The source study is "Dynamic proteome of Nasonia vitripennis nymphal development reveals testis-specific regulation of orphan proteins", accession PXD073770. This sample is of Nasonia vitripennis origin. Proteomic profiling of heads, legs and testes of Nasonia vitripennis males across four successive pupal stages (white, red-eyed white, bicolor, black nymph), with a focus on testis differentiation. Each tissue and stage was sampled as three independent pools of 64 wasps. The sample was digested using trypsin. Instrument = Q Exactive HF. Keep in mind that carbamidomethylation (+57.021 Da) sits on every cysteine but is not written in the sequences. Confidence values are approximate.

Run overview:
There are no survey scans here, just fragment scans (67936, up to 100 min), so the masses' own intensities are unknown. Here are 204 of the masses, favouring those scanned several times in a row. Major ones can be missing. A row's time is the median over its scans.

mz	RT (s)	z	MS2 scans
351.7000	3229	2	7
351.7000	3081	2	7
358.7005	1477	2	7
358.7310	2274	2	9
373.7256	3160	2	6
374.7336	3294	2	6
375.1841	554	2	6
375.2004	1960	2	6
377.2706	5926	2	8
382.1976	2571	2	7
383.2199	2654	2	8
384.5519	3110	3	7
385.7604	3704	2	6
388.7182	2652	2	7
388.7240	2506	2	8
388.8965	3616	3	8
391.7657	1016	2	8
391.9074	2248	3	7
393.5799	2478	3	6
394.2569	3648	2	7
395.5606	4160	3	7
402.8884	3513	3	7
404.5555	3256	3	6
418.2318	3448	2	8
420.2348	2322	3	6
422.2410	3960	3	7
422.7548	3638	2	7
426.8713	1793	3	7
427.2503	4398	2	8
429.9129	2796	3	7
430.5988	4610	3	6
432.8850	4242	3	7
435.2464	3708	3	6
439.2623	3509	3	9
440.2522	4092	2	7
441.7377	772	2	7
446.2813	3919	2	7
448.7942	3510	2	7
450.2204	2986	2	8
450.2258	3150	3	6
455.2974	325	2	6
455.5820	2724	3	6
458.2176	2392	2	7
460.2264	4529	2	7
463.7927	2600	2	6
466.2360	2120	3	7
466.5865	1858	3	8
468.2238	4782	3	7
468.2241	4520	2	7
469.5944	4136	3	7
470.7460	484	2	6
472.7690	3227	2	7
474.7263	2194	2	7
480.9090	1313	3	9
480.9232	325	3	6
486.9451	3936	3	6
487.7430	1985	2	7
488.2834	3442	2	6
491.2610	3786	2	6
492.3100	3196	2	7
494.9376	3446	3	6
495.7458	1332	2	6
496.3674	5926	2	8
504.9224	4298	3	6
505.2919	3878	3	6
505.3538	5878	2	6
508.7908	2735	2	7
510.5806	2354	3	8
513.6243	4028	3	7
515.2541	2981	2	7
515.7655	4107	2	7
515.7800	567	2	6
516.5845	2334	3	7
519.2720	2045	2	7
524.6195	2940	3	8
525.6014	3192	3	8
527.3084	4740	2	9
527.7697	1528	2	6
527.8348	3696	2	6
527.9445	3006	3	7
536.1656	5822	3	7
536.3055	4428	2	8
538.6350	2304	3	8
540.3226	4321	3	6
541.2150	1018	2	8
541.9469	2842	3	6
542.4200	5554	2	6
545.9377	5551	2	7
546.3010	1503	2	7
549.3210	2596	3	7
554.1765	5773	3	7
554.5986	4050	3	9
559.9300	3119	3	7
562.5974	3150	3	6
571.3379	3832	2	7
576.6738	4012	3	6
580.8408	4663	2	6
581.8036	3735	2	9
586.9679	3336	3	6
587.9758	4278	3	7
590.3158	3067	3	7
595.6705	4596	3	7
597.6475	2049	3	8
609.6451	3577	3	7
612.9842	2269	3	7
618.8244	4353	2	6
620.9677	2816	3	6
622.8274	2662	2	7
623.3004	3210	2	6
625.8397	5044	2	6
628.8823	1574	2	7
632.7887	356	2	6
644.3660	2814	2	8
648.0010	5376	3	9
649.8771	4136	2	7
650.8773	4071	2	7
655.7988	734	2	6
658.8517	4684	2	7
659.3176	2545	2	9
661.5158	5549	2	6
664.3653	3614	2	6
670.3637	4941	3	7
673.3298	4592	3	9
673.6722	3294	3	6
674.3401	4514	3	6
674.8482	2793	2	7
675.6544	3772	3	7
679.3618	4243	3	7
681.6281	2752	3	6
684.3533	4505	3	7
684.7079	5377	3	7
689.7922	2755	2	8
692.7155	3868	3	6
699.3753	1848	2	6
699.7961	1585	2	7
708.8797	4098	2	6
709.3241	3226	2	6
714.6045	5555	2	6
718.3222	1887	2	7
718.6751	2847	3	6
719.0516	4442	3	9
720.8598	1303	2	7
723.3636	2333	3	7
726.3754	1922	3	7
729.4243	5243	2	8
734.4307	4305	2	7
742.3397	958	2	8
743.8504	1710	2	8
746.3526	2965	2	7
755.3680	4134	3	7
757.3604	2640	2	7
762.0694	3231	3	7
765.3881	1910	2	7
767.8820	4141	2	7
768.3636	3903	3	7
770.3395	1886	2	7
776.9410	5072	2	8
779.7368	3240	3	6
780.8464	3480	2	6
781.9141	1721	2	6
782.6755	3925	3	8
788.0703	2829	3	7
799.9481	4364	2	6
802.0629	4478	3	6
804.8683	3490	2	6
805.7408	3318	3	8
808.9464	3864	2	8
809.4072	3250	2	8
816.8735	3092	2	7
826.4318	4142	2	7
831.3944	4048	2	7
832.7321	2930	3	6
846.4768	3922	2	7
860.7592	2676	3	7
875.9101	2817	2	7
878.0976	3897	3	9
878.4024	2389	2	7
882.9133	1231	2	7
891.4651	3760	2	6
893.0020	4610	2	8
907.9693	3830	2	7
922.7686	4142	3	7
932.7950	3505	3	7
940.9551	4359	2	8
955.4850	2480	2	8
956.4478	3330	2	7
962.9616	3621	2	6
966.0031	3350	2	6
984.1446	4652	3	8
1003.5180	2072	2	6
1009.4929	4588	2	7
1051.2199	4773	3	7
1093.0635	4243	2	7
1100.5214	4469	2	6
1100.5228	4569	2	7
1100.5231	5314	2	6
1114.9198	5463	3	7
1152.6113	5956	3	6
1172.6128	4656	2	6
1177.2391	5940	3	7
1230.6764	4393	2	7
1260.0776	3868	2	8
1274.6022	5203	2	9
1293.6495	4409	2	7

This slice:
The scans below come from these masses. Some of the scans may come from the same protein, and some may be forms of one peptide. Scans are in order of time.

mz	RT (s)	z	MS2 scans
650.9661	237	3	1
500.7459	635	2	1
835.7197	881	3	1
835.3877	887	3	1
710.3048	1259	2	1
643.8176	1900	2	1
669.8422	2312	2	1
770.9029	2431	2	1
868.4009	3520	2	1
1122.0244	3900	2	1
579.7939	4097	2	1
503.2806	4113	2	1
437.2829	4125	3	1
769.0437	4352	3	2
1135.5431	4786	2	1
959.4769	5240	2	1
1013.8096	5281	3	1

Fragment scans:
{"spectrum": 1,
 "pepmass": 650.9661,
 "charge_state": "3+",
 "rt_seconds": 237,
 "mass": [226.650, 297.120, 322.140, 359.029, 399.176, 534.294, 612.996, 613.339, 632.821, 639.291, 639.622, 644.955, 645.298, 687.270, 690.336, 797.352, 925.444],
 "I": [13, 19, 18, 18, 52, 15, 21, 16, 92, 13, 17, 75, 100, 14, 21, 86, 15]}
Leading candidate: EGQEQDPNKKPGHGGCGR - 90%
Source protein: DNA-directed RNA polymerase subunit (A0A7M7GLI8)
Assignments: 322.140 y6++ | 797.352 y8+ | 399.176 y8++ | 925.444 y9+ | 632.821 y12++ | 690.336 y13++ | 297.120 b3-H2O+ | 644.955 parent-H2O+++ | 645.298 parent-NH3+++

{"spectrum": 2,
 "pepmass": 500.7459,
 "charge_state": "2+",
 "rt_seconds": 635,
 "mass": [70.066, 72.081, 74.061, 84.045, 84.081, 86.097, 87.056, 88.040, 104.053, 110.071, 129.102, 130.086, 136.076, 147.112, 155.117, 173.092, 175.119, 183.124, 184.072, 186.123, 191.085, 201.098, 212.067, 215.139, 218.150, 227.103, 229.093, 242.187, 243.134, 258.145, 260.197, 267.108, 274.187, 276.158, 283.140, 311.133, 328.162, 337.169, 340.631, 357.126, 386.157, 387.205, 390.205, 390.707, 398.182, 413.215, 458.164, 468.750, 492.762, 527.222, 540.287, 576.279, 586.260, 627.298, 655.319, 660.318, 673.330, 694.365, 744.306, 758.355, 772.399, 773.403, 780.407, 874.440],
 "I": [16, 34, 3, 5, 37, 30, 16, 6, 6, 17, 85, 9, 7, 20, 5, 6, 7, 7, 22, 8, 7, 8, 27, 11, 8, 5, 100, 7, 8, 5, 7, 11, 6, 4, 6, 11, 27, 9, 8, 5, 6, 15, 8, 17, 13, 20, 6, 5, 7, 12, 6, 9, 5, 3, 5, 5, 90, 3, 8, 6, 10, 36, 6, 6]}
Leading candidate: NNVPYHEK - 99%
Source protein: procollagen-lysine 5-dioxygenase (A0A7M7INL5)
Assignments: 147.112 y1+ | 276.158 y2+ | 413.215 y3+ | 576.279 y4+ | 673.330 y5+ | 337.169 y5++ | 772.399 y6+ | 229.093 b2+ | 328.162 b3+ | 129.102 y1-H2O+ | 130.086 y1-NH3+ | 258.145 y2-H2O+ | 655.319 y5-H2O+ | 212.067 b2-NH3+ | 311.133 b3-NH3+ | 87.056 a1+ | 201.098 a2+ | 267.108 internal HE | 398.182 internal PYH | 527.222 internal PYHE | 70.066 immonium P | 72.081 immonium V | 84.045 immonium E-H2O | 84.081 immonium K-NH3 | 110.071 immonium H | 136.076 immonium Y

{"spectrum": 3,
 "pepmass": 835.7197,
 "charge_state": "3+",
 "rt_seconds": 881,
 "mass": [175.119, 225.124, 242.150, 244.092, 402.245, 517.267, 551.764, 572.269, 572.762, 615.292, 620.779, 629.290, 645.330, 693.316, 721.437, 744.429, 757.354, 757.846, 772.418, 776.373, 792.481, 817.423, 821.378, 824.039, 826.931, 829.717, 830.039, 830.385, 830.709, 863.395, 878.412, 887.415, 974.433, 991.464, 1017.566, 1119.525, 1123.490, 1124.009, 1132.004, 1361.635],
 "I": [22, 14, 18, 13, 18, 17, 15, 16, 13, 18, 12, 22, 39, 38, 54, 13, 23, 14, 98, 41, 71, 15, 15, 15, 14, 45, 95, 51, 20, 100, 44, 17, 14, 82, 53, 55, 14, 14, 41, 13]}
Leading candidate: IQDQQHHQQNQQQSMQDQVR picked at isotope +1 - 99%
Source protein: Uncharacterized protein (A0A7M7QVP9)
Assignments: 175.119 y1+ | 402.245 y3+ | 517.267 y4+ | 645.330 y5+ | 776.373 y6+ | 863.395 y7+ | 991.464 y8+ | 1119.525 y9+ | 1361.635 y11+ | 1132.004 y18++ | 242.150 b2+ | 887.415 b7+ | 572.269 b9++ | 629.290 b10++ | 693.316 b11++ | 757.354 b12++ | 821.378 b13++ | 974.433 y8-NH3+ | 615.292 y10-H2O++ | 1123.490 y18-NH3++ | 225.124 b2-NH3+ | 620.779 b10-NH3++ | 829.717 parent-NH3+++ | 244.092 internal QD

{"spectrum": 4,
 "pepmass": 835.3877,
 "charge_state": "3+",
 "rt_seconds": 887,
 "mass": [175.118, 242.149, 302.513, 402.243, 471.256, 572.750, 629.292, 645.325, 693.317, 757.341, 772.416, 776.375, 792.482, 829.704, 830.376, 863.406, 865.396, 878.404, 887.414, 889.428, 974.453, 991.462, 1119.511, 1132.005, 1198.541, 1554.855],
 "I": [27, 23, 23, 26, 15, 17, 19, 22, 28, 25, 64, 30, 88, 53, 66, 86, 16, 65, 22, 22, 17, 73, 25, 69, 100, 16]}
Leading candidate: IQDQQHHQQNQQQSMQDQVR - 99%
Source protein: Uncharacterized protein (A0A7M7QVP9)
Assignments: 175.118 y1+ | 402.243 y3+ | 645.325 y5+ | 776.375 y6+ | 863.406 y7+ | 991.462 y8+ | 1119.511 y9+ | 1132.005 y18++ | 242.149 b2+ | 887.414 b7+ | 629.292 b10++ | 693.317 b11++ | 757.341 b12++ | 974.453 y8-NH3+ | 829.704 parent-NH3+++

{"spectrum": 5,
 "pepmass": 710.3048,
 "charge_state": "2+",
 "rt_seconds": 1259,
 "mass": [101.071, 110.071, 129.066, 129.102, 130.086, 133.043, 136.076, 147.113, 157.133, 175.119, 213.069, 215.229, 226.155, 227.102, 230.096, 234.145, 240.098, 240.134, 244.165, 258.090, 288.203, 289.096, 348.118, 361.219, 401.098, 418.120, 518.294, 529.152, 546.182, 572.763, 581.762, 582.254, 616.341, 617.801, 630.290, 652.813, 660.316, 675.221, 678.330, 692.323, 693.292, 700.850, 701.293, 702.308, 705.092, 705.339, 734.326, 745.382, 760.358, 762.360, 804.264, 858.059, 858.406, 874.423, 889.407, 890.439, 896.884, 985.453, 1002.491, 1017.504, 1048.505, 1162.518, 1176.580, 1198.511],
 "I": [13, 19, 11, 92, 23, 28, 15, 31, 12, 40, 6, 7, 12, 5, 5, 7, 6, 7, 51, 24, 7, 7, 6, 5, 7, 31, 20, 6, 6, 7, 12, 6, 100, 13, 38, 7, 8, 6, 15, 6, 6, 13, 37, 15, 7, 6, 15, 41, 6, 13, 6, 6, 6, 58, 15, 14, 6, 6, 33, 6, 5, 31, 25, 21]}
Leading candidate: CPCQEEPSASVR - 99%
Source protein: Farnesoic acid O-methyl transferase domain-containing protein (100123099, A0A7M7G815)
Assignments: 175.119 y1+ | 361.219 y3+ | 616.341 y6+ | 745.382 y7+ | 874.423 y8+ | 1002.491 y9+ | 1162.518 y10+ | 581.762 y10++ | 630.290 y11++ | 258.090 b2+ | 418.120 b3+ | 546.182 b4+ | 675.221 b5+ | 804.264 b6+ | 985.453 y9-NH3+ | 529.152 b4-NH3+ | 133.043 a1+ | 230.096 a2+ | 701.293 parent-H2O++ | 227.102 internal EP | 289.096 internal CQ | 101.071 immonium Q

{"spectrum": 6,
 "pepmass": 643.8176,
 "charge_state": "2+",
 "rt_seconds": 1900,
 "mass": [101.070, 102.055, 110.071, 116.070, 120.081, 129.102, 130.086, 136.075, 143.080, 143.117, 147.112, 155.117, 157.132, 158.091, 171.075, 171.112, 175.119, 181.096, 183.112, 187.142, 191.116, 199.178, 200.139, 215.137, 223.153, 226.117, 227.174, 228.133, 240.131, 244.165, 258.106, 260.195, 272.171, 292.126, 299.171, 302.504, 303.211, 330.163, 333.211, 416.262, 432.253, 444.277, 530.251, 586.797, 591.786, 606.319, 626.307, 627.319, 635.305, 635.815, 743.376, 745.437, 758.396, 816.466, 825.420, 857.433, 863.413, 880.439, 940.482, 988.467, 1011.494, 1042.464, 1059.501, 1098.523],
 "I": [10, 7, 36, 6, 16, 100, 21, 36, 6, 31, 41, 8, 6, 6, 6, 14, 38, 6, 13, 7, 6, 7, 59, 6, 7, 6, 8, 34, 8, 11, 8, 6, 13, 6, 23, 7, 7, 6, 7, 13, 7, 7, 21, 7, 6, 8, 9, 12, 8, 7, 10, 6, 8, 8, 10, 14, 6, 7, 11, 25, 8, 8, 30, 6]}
Leading candidate: NLAMNHCLSVK - 90%
Source protein: procollagen-lysine 5-dioxygenase (A0A7M7INL5)
Assignments: 147.112 y1+ | 333.211 y3+ | 606.319 y5+ | 743.376 y6+ | 857.433 y7+ | 988.467 y8+ | 1059.501 y9+ | 530.251 y9++ | 586.797 y10++ | 228.133 b2+ | 299.171 b3+ | 129.102 y1-H2O+ | 130.086 y1-NH3+ | 1042.464 y9-NH3+ | 200.139 a2+ | 635.305 parent-NH3++ | 110.071 immonium H

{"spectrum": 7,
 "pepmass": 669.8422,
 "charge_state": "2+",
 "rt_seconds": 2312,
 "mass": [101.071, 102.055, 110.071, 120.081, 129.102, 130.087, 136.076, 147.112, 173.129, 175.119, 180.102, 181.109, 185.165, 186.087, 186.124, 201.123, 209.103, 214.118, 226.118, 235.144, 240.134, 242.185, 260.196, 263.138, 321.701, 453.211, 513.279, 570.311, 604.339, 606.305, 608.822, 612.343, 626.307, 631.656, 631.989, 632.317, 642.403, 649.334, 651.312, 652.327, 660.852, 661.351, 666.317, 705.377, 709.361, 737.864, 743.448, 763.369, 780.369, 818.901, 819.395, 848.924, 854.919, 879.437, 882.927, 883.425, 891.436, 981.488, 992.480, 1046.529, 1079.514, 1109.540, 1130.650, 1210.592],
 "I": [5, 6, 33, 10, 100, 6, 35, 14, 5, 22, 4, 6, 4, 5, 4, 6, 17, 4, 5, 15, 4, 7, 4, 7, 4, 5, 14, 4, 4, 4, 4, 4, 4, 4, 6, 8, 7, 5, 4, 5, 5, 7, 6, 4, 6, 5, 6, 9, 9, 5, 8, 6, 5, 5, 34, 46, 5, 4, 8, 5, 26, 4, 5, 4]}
Leading candidate: KTQFEVLTGCR - 90%
Source protein: Farnesoic acid O-methyl transferase domain-containing protein (100123099, A0A7M7G815)
Assignments: 175.119 y1+ | 606.305 y5+ | 705.377 y6+ | 981.488 y8+ | 1109.540 y9+ | 1210.592 y10+ | 660.852 parent-H2O++ | 101.071 immonium Q | 102.055 immonium E | 120.081 immonium F | 661.351 parent-H2O++ isotope

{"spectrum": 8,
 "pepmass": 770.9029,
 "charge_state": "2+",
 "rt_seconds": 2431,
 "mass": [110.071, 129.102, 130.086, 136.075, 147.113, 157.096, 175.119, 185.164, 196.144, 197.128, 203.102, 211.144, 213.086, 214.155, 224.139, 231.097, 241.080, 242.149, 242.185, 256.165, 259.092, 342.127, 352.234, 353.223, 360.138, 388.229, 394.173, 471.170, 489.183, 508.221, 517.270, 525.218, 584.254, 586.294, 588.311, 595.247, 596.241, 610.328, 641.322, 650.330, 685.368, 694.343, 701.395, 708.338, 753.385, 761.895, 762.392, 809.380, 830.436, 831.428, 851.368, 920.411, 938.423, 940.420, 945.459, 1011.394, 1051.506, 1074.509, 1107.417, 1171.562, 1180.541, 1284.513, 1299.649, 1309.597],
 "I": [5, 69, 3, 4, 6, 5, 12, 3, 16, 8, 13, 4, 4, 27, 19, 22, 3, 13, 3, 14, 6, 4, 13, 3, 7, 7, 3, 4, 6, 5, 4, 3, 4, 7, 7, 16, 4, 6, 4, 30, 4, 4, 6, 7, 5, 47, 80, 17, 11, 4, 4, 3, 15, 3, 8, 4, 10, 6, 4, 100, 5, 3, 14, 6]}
Leading candidate: QIKPEDEIAEAAAR - 99%
Source protein: procollagen-lysine 5-dioxygenase (A0A7M7INL5)
Assignments: 175.119 y1+ | 388.229 y4+ | 517.270 y5+ | 588.311 y6+ | 701.395 y7+ | 830.436 y8+ | 945.459 y9+ | 1074.509 y10+ | 1171.562 y11+ | 1299.649 y12+ | 650.330 y12++ | 242.149 b2+ | 641.322 y12-H2O++ | 224.139 b2-H2O+ | 352.234 b3-H2O+ | 353.223 b3-NH3+ | 694.343 b6-NH3+ | 214.155 a2+ | 761.895 parent-H2O++ | 762.392 parent-NH3++ | 242.185 internal IK | 342.127 internal PED | 471.170 internal PEDE | 584.254 internal PEDEI
Probably mixed in: TEEELETLSNCSK/2 at m/z 770.35, with 147.113 y1+ | 231.097 b2+ | 360.138 b3+ | 394.173 y3+ | 489.183 b4+ | 508.221 y4+ | 595.247 y5+ | 708.338 y6+ | 809.380 y7+ | 938.423 y8+ | 1051.506 y9+ | 1309.597 y11+

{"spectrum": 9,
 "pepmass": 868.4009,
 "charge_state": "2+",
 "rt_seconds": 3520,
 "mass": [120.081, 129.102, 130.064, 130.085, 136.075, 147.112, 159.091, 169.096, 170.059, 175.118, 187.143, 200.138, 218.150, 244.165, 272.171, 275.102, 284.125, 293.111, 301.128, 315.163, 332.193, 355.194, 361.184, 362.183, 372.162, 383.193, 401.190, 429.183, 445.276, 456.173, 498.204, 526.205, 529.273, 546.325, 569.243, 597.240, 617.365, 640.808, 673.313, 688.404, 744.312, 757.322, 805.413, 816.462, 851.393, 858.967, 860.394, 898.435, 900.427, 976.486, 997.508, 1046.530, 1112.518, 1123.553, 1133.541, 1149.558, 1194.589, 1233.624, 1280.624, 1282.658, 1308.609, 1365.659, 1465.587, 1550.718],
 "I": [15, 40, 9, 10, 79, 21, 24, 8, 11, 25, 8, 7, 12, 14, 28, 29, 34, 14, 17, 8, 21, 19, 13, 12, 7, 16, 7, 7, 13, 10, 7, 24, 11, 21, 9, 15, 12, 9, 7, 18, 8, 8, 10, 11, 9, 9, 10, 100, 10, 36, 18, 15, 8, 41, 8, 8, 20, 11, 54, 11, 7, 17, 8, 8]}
Leading candidate: (ac)-SYYPADVPQGSPQER - 99%
Source protein: OCIA domain-containing protein (100120095, A0A7M7HCJ4)
Assignments: 175.118 y1+ | 529.273 y4+ | 673.313 y6+ | 401.190 y7++ | 898.435 y8+ | 997.508 y9+ | 1112.518 y10+ | 1280.624 y12+ | 640.808 y12++ | 293.111 b2+ | 456.173 b3+ | 275.102 b2-H2O+ | 383.193 internal PADV | 136.075 immonium Y
Probably mixed in: WGGAGNAFCQAATLNAK/2 at m/z 868.91, with 147.112 y1+ | 218.150 y2+ | 301.128 b3+ | 332.193 y3+ | 372.162 b4+ | 429.183 b5+ | 445.276 y4+ | 546.325 y5+ | 976.486 y9+ | 1123.553 y10+ | 1194.589 y11+ | 1550.718 y16+

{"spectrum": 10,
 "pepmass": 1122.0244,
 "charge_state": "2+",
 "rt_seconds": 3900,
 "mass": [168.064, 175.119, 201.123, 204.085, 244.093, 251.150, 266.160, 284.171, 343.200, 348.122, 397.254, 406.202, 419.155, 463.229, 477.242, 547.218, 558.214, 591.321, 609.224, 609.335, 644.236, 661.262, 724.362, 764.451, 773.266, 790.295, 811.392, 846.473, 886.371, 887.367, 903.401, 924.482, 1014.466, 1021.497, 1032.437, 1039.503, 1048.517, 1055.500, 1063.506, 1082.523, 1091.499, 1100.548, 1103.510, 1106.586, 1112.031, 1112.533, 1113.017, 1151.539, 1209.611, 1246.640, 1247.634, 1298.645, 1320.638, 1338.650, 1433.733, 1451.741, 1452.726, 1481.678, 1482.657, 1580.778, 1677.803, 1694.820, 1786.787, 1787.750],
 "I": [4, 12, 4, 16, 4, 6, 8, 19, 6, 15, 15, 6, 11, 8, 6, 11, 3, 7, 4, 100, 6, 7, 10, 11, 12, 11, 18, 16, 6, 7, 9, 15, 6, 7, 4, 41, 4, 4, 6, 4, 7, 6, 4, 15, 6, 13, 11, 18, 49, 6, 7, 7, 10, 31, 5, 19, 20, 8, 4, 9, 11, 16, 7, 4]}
Leading candidate: TAGLLGTM(ox)SNEPYDDALASSGR picked at isotope +1 - 70%; other - 30%
Source protein: Apolipophorins (A0A7M7T6M4), if the peptide is right
Assignments: 175.119 y1+ | 406.202 y4+ | 477.242 y5+ | 1151.539 y11+ | 1481.678 y14+ | 1786.787 y17+ | 343.200 b4+ | 1091.499 b11+ | 1063.506 a11+ | 1112.533 parent-H2O++ | 1113.017 parent-NH3++

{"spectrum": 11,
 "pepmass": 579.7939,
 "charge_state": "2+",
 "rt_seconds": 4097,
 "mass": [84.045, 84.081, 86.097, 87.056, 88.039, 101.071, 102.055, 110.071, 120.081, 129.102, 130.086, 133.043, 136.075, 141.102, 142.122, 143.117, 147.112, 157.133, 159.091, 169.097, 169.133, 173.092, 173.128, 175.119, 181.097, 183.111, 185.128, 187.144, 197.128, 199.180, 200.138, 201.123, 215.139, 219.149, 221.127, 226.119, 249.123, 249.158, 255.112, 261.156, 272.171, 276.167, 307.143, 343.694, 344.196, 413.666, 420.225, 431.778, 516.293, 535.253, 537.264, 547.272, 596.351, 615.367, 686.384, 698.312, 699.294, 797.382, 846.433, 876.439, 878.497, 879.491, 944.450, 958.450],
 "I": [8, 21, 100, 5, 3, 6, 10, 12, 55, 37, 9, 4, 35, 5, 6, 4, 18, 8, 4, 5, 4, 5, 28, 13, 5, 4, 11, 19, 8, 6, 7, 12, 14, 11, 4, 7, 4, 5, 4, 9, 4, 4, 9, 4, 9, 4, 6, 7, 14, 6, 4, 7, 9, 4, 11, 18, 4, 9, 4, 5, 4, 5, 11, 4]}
Leading candidate: LTFVYDLCK - 90%
Source protein: DNA-directed RNA polymerase subunit (A0A7M7GLI8)
Assignments: 147.112 y1+ | 307.143 y2+ | 420.225 y3+ | 535.253 y4+ | 698.312 y5+ | 797.382 y6+ | 944.450 y7+ | 215.139 b2+ | 129.102 y1-H2O+ | 130.086 y1-NH3+ | 197.128 b2-H2O+ | 344.196 b3-H2O+ | 187.144 a2+ | 221.127 internal TF-CO | 249.123 internal TF | 84.081 immonium K-NH3 | 86.097 immonium L/I | 88.039 immonium D | 120.081 immonium F | 133.043 immonium C(cam) | 136.075 immonium Y

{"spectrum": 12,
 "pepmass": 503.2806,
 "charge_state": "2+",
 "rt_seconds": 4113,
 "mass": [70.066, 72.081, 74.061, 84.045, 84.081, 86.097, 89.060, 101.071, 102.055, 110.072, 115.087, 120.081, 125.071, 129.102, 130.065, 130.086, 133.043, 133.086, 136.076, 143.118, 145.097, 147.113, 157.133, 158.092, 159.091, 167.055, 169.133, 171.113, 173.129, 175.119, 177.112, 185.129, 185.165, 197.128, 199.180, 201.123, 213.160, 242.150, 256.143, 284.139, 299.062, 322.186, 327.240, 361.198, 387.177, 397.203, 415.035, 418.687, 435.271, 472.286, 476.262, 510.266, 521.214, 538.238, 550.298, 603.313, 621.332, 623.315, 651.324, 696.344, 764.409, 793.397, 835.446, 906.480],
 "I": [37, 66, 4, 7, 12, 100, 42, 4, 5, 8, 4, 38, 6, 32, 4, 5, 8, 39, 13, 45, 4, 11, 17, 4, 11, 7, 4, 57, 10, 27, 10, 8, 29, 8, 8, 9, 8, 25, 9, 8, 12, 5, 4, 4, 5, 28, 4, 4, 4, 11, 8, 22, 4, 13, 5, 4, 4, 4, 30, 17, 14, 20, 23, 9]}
Leading candidate: VLPWSTFR - 99%
Source protein: DNA-directed RNA polymerase subunit (A0A7M7GLI8)
Assignments: 175.119 y1+ | 322.186 y2+ | 510.266 y4+ | 696.344 y5+ | 793.397 y6+ | 397.203 y6++ | 906.480 y7+ | 213.160 b2+ | 158.092 y1-NH3+ | 185.165 a2+ | 256.143 internal PW-CO | 284.139 internal PW | 70.066 immonium P | 72.081 immonium V | 74.061 immonium T | 86.097 immonium L/I | 120.081 immonium F | 159.091 immonium W

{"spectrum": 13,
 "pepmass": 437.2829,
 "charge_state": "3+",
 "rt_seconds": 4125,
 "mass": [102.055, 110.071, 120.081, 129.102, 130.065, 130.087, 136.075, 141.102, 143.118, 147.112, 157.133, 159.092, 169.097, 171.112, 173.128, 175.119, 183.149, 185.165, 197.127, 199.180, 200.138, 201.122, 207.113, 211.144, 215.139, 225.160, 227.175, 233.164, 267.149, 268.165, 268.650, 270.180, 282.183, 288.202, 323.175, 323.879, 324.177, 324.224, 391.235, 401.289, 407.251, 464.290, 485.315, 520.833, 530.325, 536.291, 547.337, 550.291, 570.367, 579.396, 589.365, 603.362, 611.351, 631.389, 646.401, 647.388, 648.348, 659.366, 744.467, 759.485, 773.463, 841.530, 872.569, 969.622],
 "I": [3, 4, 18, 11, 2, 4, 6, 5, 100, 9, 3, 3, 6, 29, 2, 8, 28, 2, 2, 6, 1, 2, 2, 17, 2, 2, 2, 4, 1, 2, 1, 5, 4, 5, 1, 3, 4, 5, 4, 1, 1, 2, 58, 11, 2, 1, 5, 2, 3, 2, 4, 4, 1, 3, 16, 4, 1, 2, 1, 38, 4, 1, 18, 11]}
Leading candidate: GIVAPLLVRPFK - 99%
Source protein: procollagen-lysine 5-dioxygenase (A0A7M7INL5)
Assignments: 147.112 y1+ | 391.235 y3+ | 547.337 y4+ | 646.401 y5+ | 759.485 y6+ | 872.569 y7+ | 969.622 y8+ | 485.315 y8++ | 520.833 y9++ | 570.367 y10++ | 171.112 b2+ | 270.180 b3+ | 129.102 y1-H2O+ | 130.087 y1-NH3+ | 143.118 a2+ | 141.102 internal AP-CO | 169.097 internal AP | 183.149 internal PL-CO | 199.180 internal LL-CO | 211.144 internal PL | 227.175 internal LL | 268.165 internal VAP | 282.183 internal APL | 579.396 internal PLLVR | 120.081 immonium F

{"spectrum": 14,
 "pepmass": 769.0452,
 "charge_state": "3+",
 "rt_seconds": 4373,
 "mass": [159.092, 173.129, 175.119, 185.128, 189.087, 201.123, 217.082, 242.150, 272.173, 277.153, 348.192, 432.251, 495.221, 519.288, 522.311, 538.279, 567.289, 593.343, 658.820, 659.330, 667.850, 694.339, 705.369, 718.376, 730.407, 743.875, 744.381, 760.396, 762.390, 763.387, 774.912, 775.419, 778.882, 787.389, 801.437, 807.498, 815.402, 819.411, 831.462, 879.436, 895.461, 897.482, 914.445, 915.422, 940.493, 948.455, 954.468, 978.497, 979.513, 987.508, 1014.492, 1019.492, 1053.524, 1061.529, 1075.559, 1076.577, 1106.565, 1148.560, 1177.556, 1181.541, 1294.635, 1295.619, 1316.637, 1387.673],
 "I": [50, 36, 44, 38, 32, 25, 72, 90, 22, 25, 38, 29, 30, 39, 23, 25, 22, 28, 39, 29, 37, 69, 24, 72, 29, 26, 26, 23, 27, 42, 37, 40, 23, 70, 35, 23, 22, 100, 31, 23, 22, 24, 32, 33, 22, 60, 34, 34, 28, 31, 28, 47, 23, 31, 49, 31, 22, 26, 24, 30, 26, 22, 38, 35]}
Leading candidate: ALGEDFVSVAGGTNGEAHAFLSR - 99%
Source protein: RRM domain-containing protein (A0A7M7G519)
Assignments: 175.119 y1+ | 522.311 y4+ | 593.343 y5+ | 730.407 y6+ | 801.437 y7+ | 987.508 y9+ | 1316.637 y13+ | 658.820 y13++ | 1387.673 y14+ | 694.339 y14++ | 743.875 y15++ | 787.389 y16++ | 185.128 b2+ | 242.150 b3+ | 778.882 y16-NH3++ | 348.192 internal FLS | 744.381 y15++ isotope

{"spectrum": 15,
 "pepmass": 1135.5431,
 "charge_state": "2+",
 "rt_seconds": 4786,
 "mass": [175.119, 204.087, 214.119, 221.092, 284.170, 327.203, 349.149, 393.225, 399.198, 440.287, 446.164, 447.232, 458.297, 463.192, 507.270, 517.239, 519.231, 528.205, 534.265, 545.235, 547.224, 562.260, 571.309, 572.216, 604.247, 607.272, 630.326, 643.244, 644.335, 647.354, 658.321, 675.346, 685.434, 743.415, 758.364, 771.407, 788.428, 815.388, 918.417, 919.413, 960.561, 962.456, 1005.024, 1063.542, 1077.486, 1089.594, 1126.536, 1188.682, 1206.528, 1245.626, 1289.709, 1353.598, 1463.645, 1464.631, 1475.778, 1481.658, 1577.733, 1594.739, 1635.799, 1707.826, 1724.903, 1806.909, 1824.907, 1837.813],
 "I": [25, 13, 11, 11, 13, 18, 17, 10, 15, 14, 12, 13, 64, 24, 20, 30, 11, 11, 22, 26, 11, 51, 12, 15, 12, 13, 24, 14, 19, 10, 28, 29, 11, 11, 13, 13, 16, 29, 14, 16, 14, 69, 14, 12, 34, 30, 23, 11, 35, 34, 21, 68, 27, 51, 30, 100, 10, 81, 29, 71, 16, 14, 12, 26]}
Leading candidate: YGEDGLCGETVEFQNLPTIK - 90%
Source protein: DNA-directed RNA polymerase subunit (A0A7M7GLI8)
Assignments: 458.297 y4+ | 685.434 y6+ | 960.561 y8+ | 1089.594 y9+ | 1188.682 y10+ | 1289.709 y11+ | 1475.778 y13+ | 1635.799 y14+ | 221.092 b2+ | 440.287 y4-H2O+ | 1126.536 parent-H2O++

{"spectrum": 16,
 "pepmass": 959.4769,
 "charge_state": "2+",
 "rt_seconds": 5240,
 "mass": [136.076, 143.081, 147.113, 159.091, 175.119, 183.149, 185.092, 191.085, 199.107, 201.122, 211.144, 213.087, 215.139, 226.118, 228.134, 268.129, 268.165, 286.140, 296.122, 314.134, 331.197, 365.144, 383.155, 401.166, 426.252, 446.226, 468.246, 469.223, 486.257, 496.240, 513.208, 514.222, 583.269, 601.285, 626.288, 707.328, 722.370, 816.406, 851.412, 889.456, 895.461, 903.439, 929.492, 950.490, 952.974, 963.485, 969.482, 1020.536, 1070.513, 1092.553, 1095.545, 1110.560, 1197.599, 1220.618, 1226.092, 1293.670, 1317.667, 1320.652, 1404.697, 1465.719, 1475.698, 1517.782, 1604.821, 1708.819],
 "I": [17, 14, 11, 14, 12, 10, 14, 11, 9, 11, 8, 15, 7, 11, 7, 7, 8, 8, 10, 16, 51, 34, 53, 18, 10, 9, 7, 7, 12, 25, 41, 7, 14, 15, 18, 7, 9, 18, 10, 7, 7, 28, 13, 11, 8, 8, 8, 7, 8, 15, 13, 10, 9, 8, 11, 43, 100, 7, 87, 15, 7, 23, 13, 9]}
Leading candidate: DPTSISPQYLSFLMYR - 99%
Source protein: Farnesoic acid O-methyl transferase domain-containing protein (100123099, A0A7M7G815)
Assignments: 175.119 y1+ | 469.223 y3+ | 816.406 y6+ | 929.492 y7+ | 1092.553 y8+ | 1220.618 y9+ | 1317.667 y10+ | 1404.697 y11+ | 1517.782 y12+ | 1604.821 y13+ | 213.087 b2+ | 314.134 b3+ | 401.166 b4+ | 601.285 b6+ | 296.122 b3-H2O+ | 383.155 b4-H2O+ | 496.240 b5-H2O+ | 583.269 b6-H2O+ | 185.092 a2+ | 286.140 a3+ | 199.107 internal PT | 201.122 internal SI | 226.118 internal PQ | 486.257 internal PTSIS | 136.076 immonium Y

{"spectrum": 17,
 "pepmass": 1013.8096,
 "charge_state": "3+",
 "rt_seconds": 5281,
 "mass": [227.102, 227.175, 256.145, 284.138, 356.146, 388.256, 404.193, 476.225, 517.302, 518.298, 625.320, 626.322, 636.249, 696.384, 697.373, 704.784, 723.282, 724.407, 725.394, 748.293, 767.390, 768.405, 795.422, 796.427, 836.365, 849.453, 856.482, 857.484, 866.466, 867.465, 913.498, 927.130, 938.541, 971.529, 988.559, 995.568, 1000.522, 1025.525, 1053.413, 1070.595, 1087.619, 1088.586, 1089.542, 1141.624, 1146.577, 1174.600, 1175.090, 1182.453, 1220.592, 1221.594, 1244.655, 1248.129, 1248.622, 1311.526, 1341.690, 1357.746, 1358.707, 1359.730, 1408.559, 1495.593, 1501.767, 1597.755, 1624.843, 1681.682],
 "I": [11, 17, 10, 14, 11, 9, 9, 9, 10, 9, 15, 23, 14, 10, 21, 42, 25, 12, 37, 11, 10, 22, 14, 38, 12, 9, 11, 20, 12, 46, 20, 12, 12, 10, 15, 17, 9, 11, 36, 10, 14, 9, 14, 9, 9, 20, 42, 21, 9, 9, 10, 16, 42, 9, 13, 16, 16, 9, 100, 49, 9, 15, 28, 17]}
Leading candidate: LLLNSLGNYVAQAWSPEEGCLSCWDR picked at isotope +1 - 98%
Source protein: procollagen-lysine 5-dioxygenase (A0A7M7INL5)
Assignments: 476.225 y3+ | 636.249 y4+ | 723.282 y5+ | 836.365 y6+ | 1053.413 y8+ | 1182.453 y9+ | 1311.526 y10+ | 1408.559 y11+ | 704.784 y11++ | 1495.593 y12+ | 748.293 y12++ | 1681.682 y13+ | 227.175 b2+ | 988.559 b9+ | 1087.619 b10+ | 1357.746 b13+ | 971.529 b9-NH3+ | 1070.595 b10-NH3+ | 1141.624 b11-NH3+ | 356.146 internal PEE

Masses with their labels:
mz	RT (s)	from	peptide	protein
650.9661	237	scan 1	EGQEQDPNKKPGHGGCGR	DNA-directed RNA polymerase subunit (A0A7M7GLI8)
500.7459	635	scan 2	NNVPYHEK	procollagen-lysine 5-dioxygenase (A0A7M7INL5)
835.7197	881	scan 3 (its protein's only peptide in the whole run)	IQDQQHHQQNQQQSMQDQVR picked at isotope +1	Uncharacterized protein (A0A7M7QVP9) (rests on one peptide)
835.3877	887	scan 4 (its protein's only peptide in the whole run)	IQDQQHHQQNQQQSMQDQVR	Uncharacterized protein (A0A7M7QVP9) (rests on one peptide)
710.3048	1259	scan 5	CPCQEEPSASVR	Farnesoic acid O-methyl transferase domain-containing protein (A0A7M7G815)
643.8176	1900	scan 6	NLAMNHCLSVK	procollagen-lysine 5-dioxygenase (A0A7M7INL5)
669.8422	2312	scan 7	KTQFEVLTGCR	Farnesoic acid O-methyl transferase domain-containing protein (A0A7M7G815)
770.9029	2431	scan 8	QIKPEDEIAEAAAR	procollagen-lysine 5-dioxygenase (A0A7M7INL5)
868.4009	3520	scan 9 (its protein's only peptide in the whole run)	(ac)-SYYPADVPQGSPQER	OCIA domain-containing protein (A0A7M7HCJ4) (rests on one peptide)
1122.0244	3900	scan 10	TAGLLGTM(ox)SNEPYDDALASSGR picked at isotope +1 (uncertain)	Apolipophorins (A0A7M7T6M4), if the peptide is right
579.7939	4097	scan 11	LTFVYDLCK	DNA-directed RNA polymerase subunit (A0A7M7GLI8)
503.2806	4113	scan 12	VLPWSTFR	DNA-directed RNA polymerase subunit (A0A7M7GLI8)
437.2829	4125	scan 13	GIVAPLLVRPFK	procollagen-lysine 5-dioxygenase (A0A7M7INL5)
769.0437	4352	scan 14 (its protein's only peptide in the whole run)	ALGEDFVSVAGGTNGEAHAFLSR	RRM domain-containing protein (A0A7M7G519) (rests on one peptide)
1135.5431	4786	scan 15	YGEDGLCGETVEFQNLPTIK	DNA-directed RNA polymerase subunit (A0A7M7GLI8)
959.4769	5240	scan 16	DPTSISPQYLSFLMYR	Farnesoic acid O-methyl transferase domain-containing protein (A0A7M7G815)
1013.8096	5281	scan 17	LLLNSLGNYVAQAWSPEEGCLSCWDR picked at isotope +1	procollagen-lysine 5-dioxygenase (A0A7M7INL5)

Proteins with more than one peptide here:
- Scans 1, 11, 12 and 15: 4 peptides of DNA-directed RNA polymerase subunit (A0A7M7GLI8). These scans cover residues 136-144, 160-177, 467-474 and 882-901 of its 1907 residues.
- Scans 2, 6, 8, 13 and 17: 5 peptides of procollagen-lysine 5-dioxygenase (A0A7M7INL5). These scans cover residues 312-337, 388-395, 413-437 and 465-476 of its 791 residues.
- Scans 5, 7 and 16: 3 peptides of Farnesoic acid O-methyl transferase domain-containing protein (100123099, A0A7M7G815). These scans cover residues 95-106, 301-316 and 408-418 of its 550 residues.